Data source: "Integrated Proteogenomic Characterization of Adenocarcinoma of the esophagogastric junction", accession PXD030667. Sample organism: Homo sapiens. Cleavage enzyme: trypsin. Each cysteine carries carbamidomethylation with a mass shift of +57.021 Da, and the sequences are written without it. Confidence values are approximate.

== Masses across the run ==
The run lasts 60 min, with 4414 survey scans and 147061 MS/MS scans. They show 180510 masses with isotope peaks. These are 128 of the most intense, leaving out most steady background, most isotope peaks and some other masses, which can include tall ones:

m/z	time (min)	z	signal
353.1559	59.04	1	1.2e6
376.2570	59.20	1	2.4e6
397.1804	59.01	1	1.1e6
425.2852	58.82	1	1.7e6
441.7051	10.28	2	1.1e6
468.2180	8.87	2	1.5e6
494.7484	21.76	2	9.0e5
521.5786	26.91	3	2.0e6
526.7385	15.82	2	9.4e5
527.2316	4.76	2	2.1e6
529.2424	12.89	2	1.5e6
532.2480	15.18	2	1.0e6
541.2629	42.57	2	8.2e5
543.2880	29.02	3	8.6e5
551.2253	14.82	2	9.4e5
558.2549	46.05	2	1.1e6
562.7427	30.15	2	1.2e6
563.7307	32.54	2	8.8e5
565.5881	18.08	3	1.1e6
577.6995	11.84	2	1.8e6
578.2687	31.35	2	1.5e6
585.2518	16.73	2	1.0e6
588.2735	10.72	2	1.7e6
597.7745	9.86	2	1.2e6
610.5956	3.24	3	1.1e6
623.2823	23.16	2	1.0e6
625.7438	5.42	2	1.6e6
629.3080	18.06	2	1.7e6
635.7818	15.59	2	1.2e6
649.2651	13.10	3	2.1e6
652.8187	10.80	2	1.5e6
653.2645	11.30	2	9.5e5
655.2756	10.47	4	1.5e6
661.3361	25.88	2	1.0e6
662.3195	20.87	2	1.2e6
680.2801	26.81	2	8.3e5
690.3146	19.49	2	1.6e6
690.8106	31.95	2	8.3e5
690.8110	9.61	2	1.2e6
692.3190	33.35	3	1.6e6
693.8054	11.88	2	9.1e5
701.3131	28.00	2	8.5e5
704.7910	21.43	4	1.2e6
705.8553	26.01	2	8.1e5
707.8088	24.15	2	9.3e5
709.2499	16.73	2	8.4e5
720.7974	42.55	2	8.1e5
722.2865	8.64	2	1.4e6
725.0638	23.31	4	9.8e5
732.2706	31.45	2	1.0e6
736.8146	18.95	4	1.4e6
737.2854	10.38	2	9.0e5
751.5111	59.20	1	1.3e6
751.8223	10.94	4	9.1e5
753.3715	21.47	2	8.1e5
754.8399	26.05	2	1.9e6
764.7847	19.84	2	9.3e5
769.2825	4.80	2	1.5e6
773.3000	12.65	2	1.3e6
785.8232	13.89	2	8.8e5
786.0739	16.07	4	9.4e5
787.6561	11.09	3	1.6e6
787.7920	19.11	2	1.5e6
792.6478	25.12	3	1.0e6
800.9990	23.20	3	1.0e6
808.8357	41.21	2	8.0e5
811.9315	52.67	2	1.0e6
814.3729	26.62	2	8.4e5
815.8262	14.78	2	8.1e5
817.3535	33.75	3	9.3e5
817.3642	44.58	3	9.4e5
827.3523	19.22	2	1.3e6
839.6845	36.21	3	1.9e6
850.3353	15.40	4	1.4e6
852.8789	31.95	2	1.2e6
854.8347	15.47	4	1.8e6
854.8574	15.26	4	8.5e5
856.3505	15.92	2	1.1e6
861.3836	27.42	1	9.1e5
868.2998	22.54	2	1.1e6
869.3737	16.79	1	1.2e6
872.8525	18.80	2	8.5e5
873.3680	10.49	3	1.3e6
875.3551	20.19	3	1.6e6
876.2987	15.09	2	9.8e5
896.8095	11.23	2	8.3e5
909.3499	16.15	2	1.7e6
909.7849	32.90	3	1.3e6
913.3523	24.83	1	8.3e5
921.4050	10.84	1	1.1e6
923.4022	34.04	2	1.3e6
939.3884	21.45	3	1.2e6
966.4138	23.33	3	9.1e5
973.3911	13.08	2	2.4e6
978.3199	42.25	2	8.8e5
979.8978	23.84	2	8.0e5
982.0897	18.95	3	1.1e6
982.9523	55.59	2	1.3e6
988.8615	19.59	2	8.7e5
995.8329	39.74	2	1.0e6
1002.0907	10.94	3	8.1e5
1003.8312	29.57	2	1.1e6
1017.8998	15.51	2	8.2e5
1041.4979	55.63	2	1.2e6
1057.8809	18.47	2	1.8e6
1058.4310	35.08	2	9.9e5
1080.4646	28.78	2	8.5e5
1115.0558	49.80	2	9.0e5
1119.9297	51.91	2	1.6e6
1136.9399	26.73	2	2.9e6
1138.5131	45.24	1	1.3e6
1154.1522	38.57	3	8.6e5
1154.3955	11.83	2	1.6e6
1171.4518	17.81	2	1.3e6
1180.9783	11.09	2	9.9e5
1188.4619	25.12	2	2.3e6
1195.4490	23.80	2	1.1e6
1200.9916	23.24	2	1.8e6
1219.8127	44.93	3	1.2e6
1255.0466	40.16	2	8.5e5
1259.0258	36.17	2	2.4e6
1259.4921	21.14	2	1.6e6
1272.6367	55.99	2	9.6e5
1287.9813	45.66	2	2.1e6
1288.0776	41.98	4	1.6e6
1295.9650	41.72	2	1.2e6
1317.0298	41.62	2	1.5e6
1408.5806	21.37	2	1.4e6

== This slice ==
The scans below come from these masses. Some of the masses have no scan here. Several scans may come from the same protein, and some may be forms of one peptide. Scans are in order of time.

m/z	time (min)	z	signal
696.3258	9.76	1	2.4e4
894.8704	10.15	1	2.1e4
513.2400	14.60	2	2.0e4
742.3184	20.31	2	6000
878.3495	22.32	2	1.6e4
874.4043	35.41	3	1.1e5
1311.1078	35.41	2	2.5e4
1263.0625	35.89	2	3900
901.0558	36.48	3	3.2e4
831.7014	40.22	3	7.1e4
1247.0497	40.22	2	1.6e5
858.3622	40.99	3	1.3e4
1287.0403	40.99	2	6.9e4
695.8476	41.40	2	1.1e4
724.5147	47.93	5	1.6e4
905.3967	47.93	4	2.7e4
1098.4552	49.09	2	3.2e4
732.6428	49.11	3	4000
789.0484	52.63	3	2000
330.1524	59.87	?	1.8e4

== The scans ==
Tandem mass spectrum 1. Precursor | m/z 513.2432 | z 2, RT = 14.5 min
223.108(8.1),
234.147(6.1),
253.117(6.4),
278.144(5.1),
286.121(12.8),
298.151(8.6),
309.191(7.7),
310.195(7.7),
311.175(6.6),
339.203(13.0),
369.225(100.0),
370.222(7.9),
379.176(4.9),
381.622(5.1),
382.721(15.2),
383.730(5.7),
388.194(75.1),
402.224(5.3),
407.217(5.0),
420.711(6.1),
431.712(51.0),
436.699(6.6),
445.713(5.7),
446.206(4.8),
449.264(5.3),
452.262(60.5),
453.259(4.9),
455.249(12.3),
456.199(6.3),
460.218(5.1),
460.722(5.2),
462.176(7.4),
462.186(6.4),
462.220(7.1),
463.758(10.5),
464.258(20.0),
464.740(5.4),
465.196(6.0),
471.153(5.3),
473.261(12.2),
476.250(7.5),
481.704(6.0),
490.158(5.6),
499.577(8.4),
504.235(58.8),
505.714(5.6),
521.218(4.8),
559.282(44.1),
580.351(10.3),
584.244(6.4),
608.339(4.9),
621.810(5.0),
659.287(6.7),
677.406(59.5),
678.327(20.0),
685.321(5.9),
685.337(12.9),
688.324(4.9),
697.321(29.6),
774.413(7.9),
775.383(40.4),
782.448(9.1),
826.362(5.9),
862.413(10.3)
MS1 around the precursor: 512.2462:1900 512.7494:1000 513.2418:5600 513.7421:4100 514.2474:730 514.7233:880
Candidates, best first: {"YSPKT[Phospho]PPR": "99%"}
Interpreted peaks: {"369.23": "y3", "678.33": "y5", "775.38": "y6", "388.19": "y6^2", "862.41": "y7", "431.71": "y7^2", "476.25": "b4", "452.26": "y4-H3PO4", "580.35": "y5-H3PO4", "677.41": "y6-H3PO4", "339.20": "y6-H3PO4^2", "382.72": "y7-H3PO4^2", "559.28": "b5-H3PO4", "223.11": "a2", "464.26": "precursor-H3PO4^2", "504.24": "precursor-H2O^2"}

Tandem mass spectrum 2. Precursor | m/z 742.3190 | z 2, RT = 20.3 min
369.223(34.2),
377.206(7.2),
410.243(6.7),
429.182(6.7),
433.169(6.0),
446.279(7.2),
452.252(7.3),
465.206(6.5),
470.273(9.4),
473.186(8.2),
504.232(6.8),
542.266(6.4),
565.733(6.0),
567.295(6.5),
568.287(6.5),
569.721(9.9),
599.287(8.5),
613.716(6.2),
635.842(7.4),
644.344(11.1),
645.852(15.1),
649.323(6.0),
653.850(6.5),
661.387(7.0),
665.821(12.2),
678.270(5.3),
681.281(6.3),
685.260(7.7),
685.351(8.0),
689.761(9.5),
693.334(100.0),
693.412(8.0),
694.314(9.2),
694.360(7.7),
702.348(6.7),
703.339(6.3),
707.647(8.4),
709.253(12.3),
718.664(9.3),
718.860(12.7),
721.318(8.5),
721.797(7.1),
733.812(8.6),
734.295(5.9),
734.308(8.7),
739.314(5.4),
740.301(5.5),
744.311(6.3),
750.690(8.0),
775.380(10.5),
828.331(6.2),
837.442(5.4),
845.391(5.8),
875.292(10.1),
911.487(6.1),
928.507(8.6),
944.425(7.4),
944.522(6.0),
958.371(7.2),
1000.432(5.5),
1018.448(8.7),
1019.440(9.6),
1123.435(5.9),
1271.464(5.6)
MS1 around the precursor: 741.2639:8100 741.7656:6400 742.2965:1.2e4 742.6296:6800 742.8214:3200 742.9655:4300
Candidates, best first: {"SYKYS[Phospho]PKT[Phospho]PPR": "75%", "SYKY[Phospho]SPKT[Phospho]PPR": "15%", "SYKY[Phospho]S[Phospho]PKTPPR": "5%"}
Interpreted peaks under the best match: {"369.22": "y3", "775.38": "y6", "542.27": "b4", "709.25": "b5", "504.23": "y8-H3PO4^2", "568.29": "y9-H3PO4^2", "693.33": "precursor-H3PO4^2", "733.81": "precursor-NH3^2", "734.31": "precursor-NH3^2 iso1"}

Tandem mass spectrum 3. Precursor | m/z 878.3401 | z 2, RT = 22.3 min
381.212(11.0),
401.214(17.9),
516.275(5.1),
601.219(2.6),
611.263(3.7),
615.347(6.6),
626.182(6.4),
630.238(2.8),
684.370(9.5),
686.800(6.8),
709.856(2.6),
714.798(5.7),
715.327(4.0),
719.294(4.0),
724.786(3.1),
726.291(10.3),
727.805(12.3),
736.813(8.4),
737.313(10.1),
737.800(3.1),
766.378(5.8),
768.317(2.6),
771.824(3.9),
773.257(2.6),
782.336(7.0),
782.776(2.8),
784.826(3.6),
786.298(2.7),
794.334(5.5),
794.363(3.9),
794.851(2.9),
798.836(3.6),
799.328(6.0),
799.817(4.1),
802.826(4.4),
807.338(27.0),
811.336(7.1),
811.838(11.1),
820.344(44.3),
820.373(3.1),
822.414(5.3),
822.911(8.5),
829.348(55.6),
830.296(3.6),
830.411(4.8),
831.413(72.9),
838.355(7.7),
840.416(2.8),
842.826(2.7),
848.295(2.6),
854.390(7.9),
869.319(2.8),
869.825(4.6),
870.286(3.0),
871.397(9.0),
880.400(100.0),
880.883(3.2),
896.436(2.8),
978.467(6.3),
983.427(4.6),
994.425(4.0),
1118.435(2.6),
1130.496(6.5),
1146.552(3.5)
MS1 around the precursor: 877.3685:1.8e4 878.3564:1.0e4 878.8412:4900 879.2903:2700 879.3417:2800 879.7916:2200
Candidates, best first: {"ANT[Phospho]SGDFEKDDDAYK": "55%", "ANTS[Phospho]GDFEKDDDAYK": "45%"}
Interpreted peaks under the best match: {"381.21": "y3", "611.26": "y5", "726.29": "y6", "854.39": "y7", "983.43": "y8", "1130.50": "y9", "842.83": "y14^2", "626.18": "b6", "773.26": "b7", "736.81": "y13-H3PO4^2", "829.35": "precursor-H3PO4^2", "869.32": "precursor-H2O^2", "869.83": "precursor-NH3^2", "737.31": "y13-H3PO4^2 iso1"}

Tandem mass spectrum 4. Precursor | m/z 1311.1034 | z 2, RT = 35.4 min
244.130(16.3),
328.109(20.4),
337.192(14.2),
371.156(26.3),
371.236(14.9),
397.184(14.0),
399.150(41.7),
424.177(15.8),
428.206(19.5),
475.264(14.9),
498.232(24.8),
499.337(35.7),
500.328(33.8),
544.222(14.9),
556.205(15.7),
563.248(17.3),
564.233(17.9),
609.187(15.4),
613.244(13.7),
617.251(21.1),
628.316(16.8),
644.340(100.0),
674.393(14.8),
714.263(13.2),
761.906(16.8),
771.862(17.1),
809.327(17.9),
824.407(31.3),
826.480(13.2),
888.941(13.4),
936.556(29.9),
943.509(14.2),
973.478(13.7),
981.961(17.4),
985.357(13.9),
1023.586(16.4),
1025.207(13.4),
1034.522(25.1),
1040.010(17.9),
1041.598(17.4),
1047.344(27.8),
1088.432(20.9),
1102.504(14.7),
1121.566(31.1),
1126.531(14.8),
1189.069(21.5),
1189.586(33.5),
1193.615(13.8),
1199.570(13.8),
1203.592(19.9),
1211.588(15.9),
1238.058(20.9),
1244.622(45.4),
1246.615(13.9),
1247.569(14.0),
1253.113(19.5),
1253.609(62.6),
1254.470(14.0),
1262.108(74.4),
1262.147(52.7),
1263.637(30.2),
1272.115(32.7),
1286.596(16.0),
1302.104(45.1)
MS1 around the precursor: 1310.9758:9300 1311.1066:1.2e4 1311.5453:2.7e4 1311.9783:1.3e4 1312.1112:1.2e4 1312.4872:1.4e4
Candidates, best first: {"EDALDDSVSSSSVHASPLASS[Phospho]PVRK": "85%"}
Interpreted peaks: {"499.34": "y4", "824.41": "y7", "1034.52": "y9", "1121.57": "y10", "888.94": "y17^2", "1189.07": "y23^2", "544.22": "b5", "1238.06": "b24^2", "936.56": "y9-H3PO4", "1023.59": "y10-H3PO4", "973.48": "y19-NH3^2", "1088.43": "b11-H2O", "1262.11": "precursor-H3PO4^2", "1302.10": "precursor-H2O^2"}

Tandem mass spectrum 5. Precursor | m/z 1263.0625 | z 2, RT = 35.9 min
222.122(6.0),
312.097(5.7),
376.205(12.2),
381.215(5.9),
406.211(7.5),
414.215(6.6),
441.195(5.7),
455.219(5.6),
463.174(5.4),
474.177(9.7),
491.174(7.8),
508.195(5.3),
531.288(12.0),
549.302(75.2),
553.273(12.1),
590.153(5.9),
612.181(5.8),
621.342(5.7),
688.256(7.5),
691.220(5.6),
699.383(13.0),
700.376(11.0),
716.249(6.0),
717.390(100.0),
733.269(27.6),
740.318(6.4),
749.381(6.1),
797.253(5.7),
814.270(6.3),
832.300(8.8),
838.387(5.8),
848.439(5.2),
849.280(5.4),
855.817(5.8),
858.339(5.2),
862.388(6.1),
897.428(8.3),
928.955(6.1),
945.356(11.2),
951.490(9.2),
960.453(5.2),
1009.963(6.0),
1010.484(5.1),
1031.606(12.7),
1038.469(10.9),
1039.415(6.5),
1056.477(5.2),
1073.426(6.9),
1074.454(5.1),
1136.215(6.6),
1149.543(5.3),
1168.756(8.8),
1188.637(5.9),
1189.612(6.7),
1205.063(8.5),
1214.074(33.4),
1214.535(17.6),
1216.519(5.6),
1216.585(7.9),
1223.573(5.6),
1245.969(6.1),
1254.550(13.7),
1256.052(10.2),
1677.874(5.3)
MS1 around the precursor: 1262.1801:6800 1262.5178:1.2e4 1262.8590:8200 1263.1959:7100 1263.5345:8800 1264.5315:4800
Candidates, best first: {"CVACQNPDKPS[Phospho]PSTSVPAPASFK": "80%"}
Interpreted peaks: {"381.22": "y3", "549.30": "y5", "717.39": "y7", "1188.64": "y12", "491.17": "b4", "733.27": "b6", "945.36": "b8", "531.29": "y5-H2O", "699.38": "y7-H2O", "700.38": "y7-NH3", "716.25": "b6-NH3", "1214.07": "precursor-H3PO4^2", "1254.55": "precursor-NH3^2", "474.18": "int. ACQN"}

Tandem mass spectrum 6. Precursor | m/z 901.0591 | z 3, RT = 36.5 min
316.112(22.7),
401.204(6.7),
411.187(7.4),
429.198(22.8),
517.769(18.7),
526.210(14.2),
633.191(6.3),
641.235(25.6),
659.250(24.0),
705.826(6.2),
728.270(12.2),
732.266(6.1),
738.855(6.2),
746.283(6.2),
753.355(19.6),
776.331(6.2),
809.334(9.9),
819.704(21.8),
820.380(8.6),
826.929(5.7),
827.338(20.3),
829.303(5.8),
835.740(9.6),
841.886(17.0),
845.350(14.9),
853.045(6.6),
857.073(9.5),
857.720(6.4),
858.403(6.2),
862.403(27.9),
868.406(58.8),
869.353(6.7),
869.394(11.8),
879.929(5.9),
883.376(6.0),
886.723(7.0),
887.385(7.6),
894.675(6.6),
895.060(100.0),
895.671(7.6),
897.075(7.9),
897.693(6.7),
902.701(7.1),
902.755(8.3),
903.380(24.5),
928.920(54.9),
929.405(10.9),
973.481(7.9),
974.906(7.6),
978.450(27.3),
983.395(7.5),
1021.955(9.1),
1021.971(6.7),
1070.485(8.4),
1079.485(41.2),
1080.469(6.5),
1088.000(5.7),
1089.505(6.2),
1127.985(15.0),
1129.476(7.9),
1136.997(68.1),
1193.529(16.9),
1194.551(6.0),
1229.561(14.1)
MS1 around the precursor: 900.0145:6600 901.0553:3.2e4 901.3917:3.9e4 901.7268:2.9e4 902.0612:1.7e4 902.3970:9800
Candidates, best first: {"EDALDDSVSSSSVHAS[Phospho]PLASS[Phospho]PVRK": "50%", "EDALDDSVSSSSVHAS[Phospho]PLAS[Phospho]SPVRK": "20%", "EDALDDSVSSSS[Phospho]VHASPLASS[Phospho]PVRK": "5%"}
Interpreted peaks under the best match: {"753.36": "y6", "517.77": "y9^2", "841.89": "y15^2", "928.92": "y17^2", "978.45": "y18^2", "1021.97": "y19^2", "1079.49": "y20^2", "1137.00": "y21^2", "1193.53": "y22^2", "819.70": "y23^3", "316.11": "b3", "429.20": "b4", "659.25": "b6", "746.28": "b7", "845.35": "b8", "974.91": "b19^2", "879.93": "y17-H3PO4^2", "1070.49": "y20-H2O^2", "1088.00": "y21-H3PO4^2", "1127.99": "y21-H2O^2", "411.19": "b4-H2O", "526.21": "b5-H2O", "641.24": "b6-H2O", "728.27": "b7-H2O", "827.34": "b8-H2O", "401.20": "a4", "868.41": "precursor-H3PO4^3", "895.06": "precursor-H2O^3"}

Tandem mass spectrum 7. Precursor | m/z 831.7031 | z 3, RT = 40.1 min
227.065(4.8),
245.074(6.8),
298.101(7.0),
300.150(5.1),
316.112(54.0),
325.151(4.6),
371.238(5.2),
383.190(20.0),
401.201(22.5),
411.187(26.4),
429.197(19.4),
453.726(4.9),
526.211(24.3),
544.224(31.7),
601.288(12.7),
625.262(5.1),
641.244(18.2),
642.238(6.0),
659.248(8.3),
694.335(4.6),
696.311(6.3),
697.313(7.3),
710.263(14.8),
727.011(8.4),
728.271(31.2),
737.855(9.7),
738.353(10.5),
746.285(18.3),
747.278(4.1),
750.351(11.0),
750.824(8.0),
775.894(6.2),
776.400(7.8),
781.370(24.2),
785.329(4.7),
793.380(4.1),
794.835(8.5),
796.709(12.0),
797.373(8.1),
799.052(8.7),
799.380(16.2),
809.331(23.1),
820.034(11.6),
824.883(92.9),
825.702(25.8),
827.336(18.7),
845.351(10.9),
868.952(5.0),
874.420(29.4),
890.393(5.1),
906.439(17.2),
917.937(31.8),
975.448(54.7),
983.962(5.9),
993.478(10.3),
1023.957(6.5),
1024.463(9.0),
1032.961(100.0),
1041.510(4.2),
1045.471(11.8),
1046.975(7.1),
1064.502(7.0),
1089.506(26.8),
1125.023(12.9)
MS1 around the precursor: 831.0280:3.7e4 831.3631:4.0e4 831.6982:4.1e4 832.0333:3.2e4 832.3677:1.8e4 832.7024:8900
Compared with scan 4, this peptide measures about 128.10 Da lighter. The peaks in common include that scan's b5. Moved by the same mass, divided by the ion's charge: that scan's y4 to 371.24 (y3 here), y7 to 696.31 (y6 here), y10 to 993.48 (y9 here), y17^2 to 824.88 (y16^2 here), y23^2 to 1125.02 (y22^2 here).
Candidates, best first: {"EDALDDSVSSSSVHASPLASS[Phospho]PVR": "75%", "EDALDDSVSSSSVHASPLAS[Phospho]SPVR": "20%"}
Interpreted peaks under the best match: {"371.24": "y3", "625.26": "y5", "696.31": "y6", "906.44": "y8", "453.73": "y8^2", "993.48": "y9", "1064.50": "y10", "601.29": "y11^2", "694.34": "y13^2", "737.86": "y14^2", "781.37": "y15^2", "824.88": "y16^2", "874.42": "y17^2", "917.94": "y18^2", "975.45": "y19^2", "1032.96": "y20^2", "1089.51": "y21^2", "1125.02": "y22^2", "750.35": "y22^3", "245.07": "b2", "316.11": "b3", "429.20": "b4", "544.22": "b5", "659.25": "b6", "746.29": "b7", "845.35": "b8", "750.82": "b15^2", "775.89": "y16-H3PO4^2", "868.95": "y18-H3PO4^2", "983.96": "y20-H3PO4^2", "1023.96": "y20-H2O^2", "1024.46": "y20-NH3^2", "227.07": "b2-H2O", "298.10": "b3-H2O", "411.19": "b4-H2O", "526.21": "b5-H2O", "641.24": "b6-H2O", "728.27": "b7-H2O", "827.34": "b8-H2O", "785.33": "b16-H2O^2", "890.39": "b18-H2O^2", "401.20": "a4", "799.05": "precursor-H3PO4^3", "825.70": "precursor-H2O^3", "738.35": "y14^2 iso1", "776.40": "y16-H3PO4^2 iso1", "799.38": "precursor-H3PO4^3 iso1"}

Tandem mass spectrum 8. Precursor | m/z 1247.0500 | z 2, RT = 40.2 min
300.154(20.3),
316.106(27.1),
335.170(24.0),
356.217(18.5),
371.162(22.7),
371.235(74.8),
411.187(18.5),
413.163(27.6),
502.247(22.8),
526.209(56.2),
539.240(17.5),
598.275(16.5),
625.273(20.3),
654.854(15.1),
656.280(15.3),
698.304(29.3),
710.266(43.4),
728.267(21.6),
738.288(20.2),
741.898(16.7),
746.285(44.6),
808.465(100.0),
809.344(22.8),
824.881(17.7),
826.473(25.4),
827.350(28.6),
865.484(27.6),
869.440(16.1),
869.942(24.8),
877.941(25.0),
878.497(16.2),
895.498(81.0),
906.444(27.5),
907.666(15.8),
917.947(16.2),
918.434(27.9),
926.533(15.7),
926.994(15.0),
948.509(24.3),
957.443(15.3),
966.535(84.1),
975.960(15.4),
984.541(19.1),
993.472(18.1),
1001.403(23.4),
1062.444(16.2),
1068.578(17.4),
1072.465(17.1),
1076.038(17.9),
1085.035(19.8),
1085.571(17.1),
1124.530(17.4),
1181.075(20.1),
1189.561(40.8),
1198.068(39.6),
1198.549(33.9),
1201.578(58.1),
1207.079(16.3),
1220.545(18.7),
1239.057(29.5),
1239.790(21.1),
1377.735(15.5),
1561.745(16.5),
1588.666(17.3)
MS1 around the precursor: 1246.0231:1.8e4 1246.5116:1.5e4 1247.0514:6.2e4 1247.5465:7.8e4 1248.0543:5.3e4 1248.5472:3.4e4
Compared with scan 4, the neutral mass is about 128.11 Da lighter. Moved by the same mass, divided by the ion's charge: that scan's y4 to 371.24 (y3 here), y10 to 993.47 (y9 here), y17^2 to 824.88 (y16^2 here).
Candidates, best first: {"EDALDDSVSSSSVHASPLASS[Phospho]PVR": "85%", "EDALDDSVSSSSVHASPLAS[Phospho]SPVR": "5%"}
Interpreted peaks under the best match: {"371.24": "y3", "625.27": "y5", "906.44": "y8", "993.47": "y9", "1201.58": "y11", "1561.75": "y15", "824.88": "y16^2", "917.95": "y18^2", "746.29": "b7", "808.47": "y8-H3PO4", "895.50": "y9-H3PO4", "966.54": "y10-H3PO4", "1076.04": "y22-H3PO4^2", "411.19": "b4-H2O", "526.21": "b5-H2O", "728.27": "b7-H2O", "827.35": "b8-H2O", "1001.40": "b10-H2O", "1198.07": "precursor-H3PO4^2", "300.15": "int. DAL"}

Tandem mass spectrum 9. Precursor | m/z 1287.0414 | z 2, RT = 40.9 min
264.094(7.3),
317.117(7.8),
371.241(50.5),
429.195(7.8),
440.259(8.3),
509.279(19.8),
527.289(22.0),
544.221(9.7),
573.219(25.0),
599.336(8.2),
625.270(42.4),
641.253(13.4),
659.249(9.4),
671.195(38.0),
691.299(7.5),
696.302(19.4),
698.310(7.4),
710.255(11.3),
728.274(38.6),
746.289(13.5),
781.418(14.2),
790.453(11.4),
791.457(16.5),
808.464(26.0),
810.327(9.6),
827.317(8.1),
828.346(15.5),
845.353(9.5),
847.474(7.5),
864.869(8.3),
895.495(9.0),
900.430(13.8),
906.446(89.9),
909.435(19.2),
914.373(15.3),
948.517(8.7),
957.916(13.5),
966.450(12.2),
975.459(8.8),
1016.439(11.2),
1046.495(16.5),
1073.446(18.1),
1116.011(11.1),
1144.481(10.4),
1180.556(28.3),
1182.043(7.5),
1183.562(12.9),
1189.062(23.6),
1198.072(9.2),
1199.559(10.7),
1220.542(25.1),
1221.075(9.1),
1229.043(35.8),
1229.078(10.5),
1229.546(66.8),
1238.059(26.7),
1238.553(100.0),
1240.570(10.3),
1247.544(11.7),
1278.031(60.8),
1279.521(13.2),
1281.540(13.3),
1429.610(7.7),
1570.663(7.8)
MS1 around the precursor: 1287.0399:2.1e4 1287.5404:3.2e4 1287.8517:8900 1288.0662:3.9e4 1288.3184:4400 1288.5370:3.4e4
Compared with scan 8, the neutral mass is about 79.98 Da heavier. Shared peaks include that scan's b7, y3, y5 and y8. Shifted by that mass, divided by the ion's charge: that scan's y9 to 1073.45, y11 to 1281.54, y16^2 to 864.87.
Candidates, best first: {"EDALDDSVSSSSVHAS[Phospho]PLASS[Phospho]PVR": "98%"}
Interpreted peaks: {"371.24": "y3", "625.27": "y5", "696.30": "y6", "906.45": "y8", "1073.45": "y9", "1144.48": "y10", "1281.54": "y11", "864.87": "y16^2", "957.92": "y18^2", "429.20": "b4", "544.22": "b5", "659.25": "b6", "746.29": "b7", "845.35": "b8", "1429.61": "b14", "440.26": "y4-H3PO4", "527.29": "y5-H3PO4", "808.46": "y8-H3PO4", "975.46": "y9-H3PO4", "1046.50": "y10-H3PO4", "1183.56": "y11-H3PO4", "966.45": "y19-H3PO4^2", "1116.01": "y22-H3PO4^2", "728.27": "b7-H2O", "914.37": "b9-H2O", "1238.06": "precursor-H3PO4^2", "1278.03": "precursor-H2O^2"}

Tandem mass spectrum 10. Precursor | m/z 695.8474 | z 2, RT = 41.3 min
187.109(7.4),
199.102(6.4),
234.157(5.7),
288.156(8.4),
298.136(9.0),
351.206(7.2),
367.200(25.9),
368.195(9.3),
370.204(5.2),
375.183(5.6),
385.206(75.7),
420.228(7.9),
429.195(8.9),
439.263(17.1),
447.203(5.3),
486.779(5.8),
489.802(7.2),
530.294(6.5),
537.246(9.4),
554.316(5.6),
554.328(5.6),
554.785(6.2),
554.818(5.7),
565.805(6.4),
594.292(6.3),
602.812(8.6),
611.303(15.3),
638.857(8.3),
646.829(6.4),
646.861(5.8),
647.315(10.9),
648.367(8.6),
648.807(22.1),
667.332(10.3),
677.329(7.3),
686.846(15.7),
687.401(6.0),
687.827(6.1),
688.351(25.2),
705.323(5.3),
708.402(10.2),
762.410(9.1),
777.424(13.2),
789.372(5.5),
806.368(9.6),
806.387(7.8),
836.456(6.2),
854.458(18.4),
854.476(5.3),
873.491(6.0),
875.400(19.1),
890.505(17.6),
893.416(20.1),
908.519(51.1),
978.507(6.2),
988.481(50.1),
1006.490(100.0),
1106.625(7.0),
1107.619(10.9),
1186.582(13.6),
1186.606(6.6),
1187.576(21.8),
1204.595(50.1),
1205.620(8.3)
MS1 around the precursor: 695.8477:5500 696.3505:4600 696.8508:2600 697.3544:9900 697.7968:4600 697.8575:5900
Candidates, best first: {"KQS[Phospho]LPATSIPTPA": "99%"}
Interpreted peaks: {"187.11": "y2", "288.16": "y3", "385.21": "y4", "854.46": "y9", "537.25": "b4", "705.32": "b6", "806.39": "b7", "893.42": "b8", "447.20": "b8^2", "1006.49": "b9", "1204.60": "b11", "602.81": "b11^2", "367.20": "y4-H2O", "836.46": "y9-H2O", "439.26": "b4-H3PO4", "708.40": "b7-H3PO4", "875.40": "b8-H2O", "908.52": "b9-H3PO4", "988.48": "b9-H2O", "1106.63": "b11-H3PO4", "1186.58": "b11-H2O", "1187.58": "b11-NH3", "594.29": "b11-NH3^2", "978.51": "a9", "646.86": "precursor-H3PO4^2", "686.85": "precursor-H2O^2"}

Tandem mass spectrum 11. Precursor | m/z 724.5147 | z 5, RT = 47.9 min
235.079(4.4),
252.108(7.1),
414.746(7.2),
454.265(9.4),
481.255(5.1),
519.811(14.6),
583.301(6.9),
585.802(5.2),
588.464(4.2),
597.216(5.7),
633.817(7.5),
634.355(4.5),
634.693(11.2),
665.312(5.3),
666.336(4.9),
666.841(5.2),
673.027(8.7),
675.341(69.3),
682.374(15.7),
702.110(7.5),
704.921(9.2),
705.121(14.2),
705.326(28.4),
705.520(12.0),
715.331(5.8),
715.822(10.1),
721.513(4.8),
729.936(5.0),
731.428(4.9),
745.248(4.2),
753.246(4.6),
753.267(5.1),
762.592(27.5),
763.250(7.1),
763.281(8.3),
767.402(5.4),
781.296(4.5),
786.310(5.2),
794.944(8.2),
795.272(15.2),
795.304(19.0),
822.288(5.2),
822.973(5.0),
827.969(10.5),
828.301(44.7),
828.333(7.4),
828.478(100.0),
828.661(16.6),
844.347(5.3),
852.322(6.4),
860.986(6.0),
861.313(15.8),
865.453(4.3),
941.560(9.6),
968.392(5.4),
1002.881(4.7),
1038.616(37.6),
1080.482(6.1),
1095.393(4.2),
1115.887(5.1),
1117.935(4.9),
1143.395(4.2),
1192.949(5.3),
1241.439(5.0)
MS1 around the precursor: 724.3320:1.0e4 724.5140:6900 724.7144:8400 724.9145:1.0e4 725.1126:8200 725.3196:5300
Candidates, best first: {"NHETDGGS[Phospho]AHGDDDDDGPHFEPVVPLPDKIEVK": "65%", "NHET[Phospho]DGGSAHGDDDDDGPHFEPVVPLPDKIEVK": "20%"}
Interpreted peaks under the best match: {"731.43": "y6", "828.48": "y7", "414.75": "y7^2", "941.56": "y8", "1038.62": "y9", "519.81": "y9^2", "634.36": "y17^3", "252.11": "b2", "597.22": "b5", "1143.40": "b11", "762.59": "b21^3", "794.94": "b22^3", "1241.44": "b23^2", "827.97": "b23^3", "860.99": "b24^3", "235.08": "b2-NH3", "753.27": "b15-H3PO4^2", "704.92": "precursor-H3PO4^5", "454.27": "int. LPDK", "682.37": "int. PDKIEV", "705.12": "precursor-H3PO4^5 iso1", "705.33": "precursor-H3PO4^5 iso2", "705.52": "precursor-H3PO4^5 iso3", "795.27": "b22^3 iso1", "861.31": "b24^3 iso1"}

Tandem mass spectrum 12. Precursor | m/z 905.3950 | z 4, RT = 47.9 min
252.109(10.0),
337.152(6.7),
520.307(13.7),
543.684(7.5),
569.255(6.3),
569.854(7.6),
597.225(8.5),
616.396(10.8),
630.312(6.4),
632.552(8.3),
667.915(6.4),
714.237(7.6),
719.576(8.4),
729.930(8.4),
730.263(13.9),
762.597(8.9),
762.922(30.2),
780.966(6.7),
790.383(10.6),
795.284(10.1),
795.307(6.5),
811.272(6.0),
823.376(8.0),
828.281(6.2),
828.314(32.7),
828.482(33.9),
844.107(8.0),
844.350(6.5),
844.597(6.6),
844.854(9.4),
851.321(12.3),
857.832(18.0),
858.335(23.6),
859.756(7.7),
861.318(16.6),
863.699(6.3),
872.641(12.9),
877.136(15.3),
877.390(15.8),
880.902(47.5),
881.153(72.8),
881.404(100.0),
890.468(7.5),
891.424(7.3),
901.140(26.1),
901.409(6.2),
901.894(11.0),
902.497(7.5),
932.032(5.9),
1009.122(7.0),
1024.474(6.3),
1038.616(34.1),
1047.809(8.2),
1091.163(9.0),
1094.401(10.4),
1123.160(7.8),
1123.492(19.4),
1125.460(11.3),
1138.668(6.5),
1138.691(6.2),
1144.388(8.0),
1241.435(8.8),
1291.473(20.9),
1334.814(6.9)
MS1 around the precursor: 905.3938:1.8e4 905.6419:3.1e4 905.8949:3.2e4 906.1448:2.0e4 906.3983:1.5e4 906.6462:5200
Candidates, best first: {"NHETDGGS[Phospho]AHGDDDDDGPHFEPVVPLPDKIEVK": "80%", "NHET[Phospho]DGGSAHGDDDDDGPHFEPVVPLPDKIEVK": "5%"}
Interpreted peaks under the best match: {"616.40": "y5", "828.48": "y7", "1038.62": "y9", "1123.16": "y31^3", "252.11": "b2", "597.23": "b5", "543.68": "b10^2", "859.76": "b16^2", "719.58": "b20^3", "762.60": "b21^3", "1241.44": "b23^2", "851.32": "b9-H3PO4", "1094.40": "b21-H3PO4^2", "880.90": "precursor-H3PO4^4", "901.14": "precursor-NH3^4", "881.15": "precursor-H3PO4^4 iso1", "881.40": "precursor-H3PO4^4 iso2", "1123.49": "y31^3 iso1"}

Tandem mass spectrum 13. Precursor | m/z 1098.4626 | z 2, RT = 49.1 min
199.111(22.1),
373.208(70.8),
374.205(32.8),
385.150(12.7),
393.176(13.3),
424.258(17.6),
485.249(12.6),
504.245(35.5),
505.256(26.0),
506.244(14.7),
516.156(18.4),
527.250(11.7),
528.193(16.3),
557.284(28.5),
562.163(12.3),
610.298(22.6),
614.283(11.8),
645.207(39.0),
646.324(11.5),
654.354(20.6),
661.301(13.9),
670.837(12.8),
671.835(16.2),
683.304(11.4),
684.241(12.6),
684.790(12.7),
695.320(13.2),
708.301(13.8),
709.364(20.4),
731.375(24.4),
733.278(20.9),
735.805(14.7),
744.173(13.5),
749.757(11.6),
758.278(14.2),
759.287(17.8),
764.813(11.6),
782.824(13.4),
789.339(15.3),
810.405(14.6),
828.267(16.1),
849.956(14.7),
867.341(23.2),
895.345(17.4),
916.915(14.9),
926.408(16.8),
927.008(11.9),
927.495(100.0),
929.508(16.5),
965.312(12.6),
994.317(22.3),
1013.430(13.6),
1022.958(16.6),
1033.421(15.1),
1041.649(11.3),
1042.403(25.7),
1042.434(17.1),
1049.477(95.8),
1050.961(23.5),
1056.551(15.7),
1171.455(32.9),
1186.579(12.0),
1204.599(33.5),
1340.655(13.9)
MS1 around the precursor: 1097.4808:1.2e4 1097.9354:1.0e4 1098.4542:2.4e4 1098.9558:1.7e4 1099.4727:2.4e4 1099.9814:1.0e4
Candidates, best first: {"T[Phospho]EDSDDIHFEPVVQMPEK": "95%", "TEDS[Phospho]DDIHFEPVVQMPEK": "5%"}
Interpreted peaks under the best match: {"373.21": "y3", "504.25": "y4", "731.38": "y6", "927.50": "y8", "1340.66": "y11", "670.84": "y11^2", "733.28": "b12^2", "1186.58": "y10-NH3", "645.21": "b6-H3PO4", "758.28": "b7-H3PO4", "895.35": "b8-H3PO4", "1042.40": "b9-H3PO4", "1171.46": "b10-H3PO4", "1049.48": "precursor-H3PO4^2", "424.26": "int. PVVQ"}

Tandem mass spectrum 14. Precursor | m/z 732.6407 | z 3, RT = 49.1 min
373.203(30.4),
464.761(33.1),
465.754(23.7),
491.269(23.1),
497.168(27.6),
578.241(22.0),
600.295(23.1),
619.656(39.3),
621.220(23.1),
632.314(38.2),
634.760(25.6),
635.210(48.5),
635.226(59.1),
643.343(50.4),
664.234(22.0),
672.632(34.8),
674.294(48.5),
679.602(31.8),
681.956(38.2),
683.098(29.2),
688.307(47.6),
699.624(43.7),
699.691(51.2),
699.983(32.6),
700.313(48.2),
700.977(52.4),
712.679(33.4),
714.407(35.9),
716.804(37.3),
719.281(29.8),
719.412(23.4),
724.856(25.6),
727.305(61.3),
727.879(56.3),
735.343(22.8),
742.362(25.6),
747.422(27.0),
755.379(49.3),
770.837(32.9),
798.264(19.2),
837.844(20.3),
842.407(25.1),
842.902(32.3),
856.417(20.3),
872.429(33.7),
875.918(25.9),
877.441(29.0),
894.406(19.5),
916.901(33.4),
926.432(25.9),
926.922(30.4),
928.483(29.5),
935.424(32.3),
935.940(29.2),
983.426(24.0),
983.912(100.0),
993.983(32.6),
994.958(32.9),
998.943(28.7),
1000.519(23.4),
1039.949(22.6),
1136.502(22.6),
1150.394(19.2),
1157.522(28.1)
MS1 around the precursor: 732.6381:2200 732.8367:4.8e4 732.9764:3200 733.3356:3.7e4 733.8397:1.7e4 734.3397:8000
Candidates, best first: {"TEDS[Phospho]DDIHFEPVVQMPEK": "65%", "T[Phospho]EDSDDIHFEPVVQMPEK": "20%"}
Interpreted peaks under the best match: {"632.31": "y5", "842.41": "y14^2", "983.43": "y16^2", "497.17": "b8^2", "635.23": "b10^2", "916.90": "y15-H2O^2", "634.76": "b11-H3PO4^2", "837.84": "b14-H2O^2", "842.90": "y14^2 iso1"}

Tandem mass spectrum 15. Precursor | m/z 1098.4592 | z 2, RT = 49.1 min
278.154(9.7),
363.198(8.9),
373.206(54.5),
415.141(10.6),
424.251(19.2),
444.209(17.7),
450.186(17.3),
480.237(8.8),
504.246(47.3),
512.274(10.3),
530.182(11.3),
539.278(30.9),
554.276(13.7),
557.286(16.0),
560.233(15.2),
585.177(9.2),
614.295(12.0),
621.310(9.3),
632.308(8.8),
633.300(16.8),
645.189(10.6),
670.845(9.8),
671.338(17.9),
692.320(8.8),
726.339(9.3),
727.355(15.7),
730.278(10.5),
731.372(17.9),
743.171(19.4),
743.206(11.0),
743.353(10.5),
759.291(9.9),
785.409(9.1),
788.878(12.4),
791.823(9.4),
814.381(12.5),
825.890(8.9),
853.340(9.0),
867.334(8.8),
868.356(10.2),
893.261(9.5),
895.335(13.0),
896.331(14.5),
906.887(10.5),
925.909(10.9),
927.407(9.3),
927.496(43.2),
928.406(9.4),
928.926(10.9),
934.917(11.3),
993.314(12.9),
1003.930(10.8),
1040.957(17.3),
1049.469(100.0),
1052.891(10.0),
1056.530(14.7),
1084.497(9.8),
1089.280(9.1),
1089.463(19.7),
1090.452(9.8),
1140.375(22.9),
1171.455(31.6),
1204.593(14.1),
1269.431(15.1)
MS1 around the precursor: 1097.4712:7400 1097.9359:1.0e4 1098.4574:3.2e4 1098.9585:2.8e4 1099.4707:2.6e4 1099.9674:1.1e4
Same precursor as scan 13 and at about the same time. A modification may sit on another residue here, which would move the fragments between the two sites. Recurring here: scan 13's y3, y4, y6, y8 and y11^2.
Candidates, best first: {"TEDS[Phospho]DDIHFEPVVQMPEK": "55%", "T[Phospho]EDSDDIHFEPVVQMPEK": "40%"}
Interpreted peaks under the best match: {"373.21": "y3", "504.25": "y4", "632.31": "y5", "731.37": "y6", "927.50": "y8", "1056.53": "y9", "670.85": "y11^2", "925.91": "y15^2", "743.17": "b6", "993.31": "b8", "1140.38": "b9", "1269.43": "b10", "614.30": "y5-H2O", "415.14": "b4-H3PO4", "530.18": "b5-H3PO4", "645.19": "b6-H3PO4", "895.34": "b8-H3PO4", "1171.46": "b10-H3PO4", "1049.47": "precursor-H3PO4^2", "1089.46": "precursor-H2O^2", "424.25": "int. PVVQ", "896.33": "b8-H3PO4 iso1"}

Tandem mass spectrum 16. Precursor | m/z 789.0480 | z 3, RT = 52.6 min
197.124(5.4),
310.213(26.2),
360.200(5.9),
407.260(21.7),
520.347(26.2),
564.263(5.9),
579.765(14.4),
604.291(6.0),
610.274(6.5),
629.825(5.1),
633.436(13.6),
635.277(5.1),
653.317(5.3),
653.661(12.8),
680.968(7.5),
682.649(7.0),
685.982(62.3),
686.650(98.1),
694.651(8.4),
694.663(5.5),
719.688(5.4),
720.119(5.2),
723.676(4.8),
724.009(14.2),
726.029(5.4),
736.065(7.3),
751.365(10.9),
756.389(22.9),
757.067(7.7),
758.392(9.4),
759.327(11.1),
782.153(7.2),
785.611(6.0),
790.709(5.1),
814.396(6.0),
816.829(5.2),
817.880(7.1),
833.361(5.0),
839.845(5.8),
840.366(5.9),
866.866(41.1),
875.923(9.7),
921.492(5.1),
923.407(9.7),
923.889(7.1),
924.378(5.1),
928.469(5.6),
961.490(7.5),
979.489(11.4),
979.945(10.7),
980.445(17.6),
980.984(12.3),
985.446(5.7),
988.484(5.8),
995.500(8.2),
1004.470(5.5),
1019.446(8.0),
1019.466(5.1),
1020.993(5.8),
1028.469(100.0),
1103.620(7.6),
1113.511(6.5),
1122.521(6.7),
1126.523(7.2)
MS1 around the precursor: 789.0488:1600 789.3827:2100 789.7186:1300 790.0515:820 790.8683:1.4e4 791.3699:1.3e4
Candidates, best first: unassigned

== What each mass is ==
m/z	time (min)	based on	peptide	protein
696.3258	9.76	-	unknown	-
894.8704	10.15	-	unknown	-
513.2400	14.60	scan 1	YSPKT[Phospho]PPR	RANBP2 (or a close relative)
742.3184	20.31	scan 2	SYKYS[Phospho]PKT[Phospho]PPR (site uncertain)	RANBP2 (or a close relative)
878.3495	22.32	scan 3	ANT[Phospho]SGDFEKDDDAYK (site uncertain)	RANBP2 (or a close relative)
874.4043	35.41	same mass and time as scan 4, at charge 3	EDALDDSVSSSSVHASPLASS[Phospho]PVRK	RANBP2 (or a close relative)
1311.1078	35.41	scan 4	EDALDDSVSSSSVHASPLASS[Phospho]PVRK	RANBP2 (or a close relative)
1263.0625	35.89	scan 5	CVACQNPDKPS[Phospho]PSTSVPAPASFK (uncertain)	RANBP2, if the peptide is right
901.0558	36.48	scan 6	EDALDDSVSSSSVHAS[Phospho]PLASS[Phospho]PVRK (uncertain)	RANBP2 (or a close relative), if the peptide is right
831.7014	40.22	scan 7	EDALDDSVSSSSVHASPLASS[Phospho]PVR (site uncertain)	RANBP2 (or a close relative)
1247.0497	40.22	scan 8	EDALDDSVSSSSVHASPLASS[Phospho]PVR (site uncertain)	RANBP2 (or a close relative)
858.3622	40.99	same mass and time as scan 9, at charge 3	EDALDDSVSSSSVHAS[Phospho]PLASS[Phospho]PVR	RANBP2 (or a close relative)
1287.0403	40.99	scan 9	EDALDDSVSSSSVHAS[Phospho]PLASS[Phospho]PVR	RANBP2 (or a close relative)
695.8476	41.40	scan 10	KQS[Phospho]LPATSIPTPA	RANBP2
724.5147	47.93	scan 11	NHETDGGS[Phospho]AHGDDDDDGPHFEPVVPLPDKIEVK (site uncertain)	RANBP2
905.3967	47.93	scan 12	NHETDGGS[Phospho]AHGDDDDDGPHFEPVVPLPDKIEVK (site uncertain)	RANBP2
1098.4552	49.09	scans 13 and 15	T[Phospho]EDSDDIHFEPVVQMPEK (site uncertain)	RANBP2 (or a close relative)
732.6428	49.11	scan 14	TEDS[Phospho]DDIHFEPVVQMPEK (site uncertain)	RANBP2 (or a close relative)
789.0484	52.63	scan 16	unknown	-
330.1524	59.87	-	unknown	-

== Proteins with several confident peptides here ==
- Scans 1, 2, 3, 4, 7, 8, 9, 10, 11, 12, 13, 14 and 15: 8 peptides of E3 SUMO-protein ligase RanBP2 (RANBP2, P49792). These scans cover residues 792-802, 1153-1185, 1507-1519, 1990-2022 and 2231-2255 of its 3224 residues. 6 of the peptides could also come from a close relative. Scans 5 and 6 may belong here too.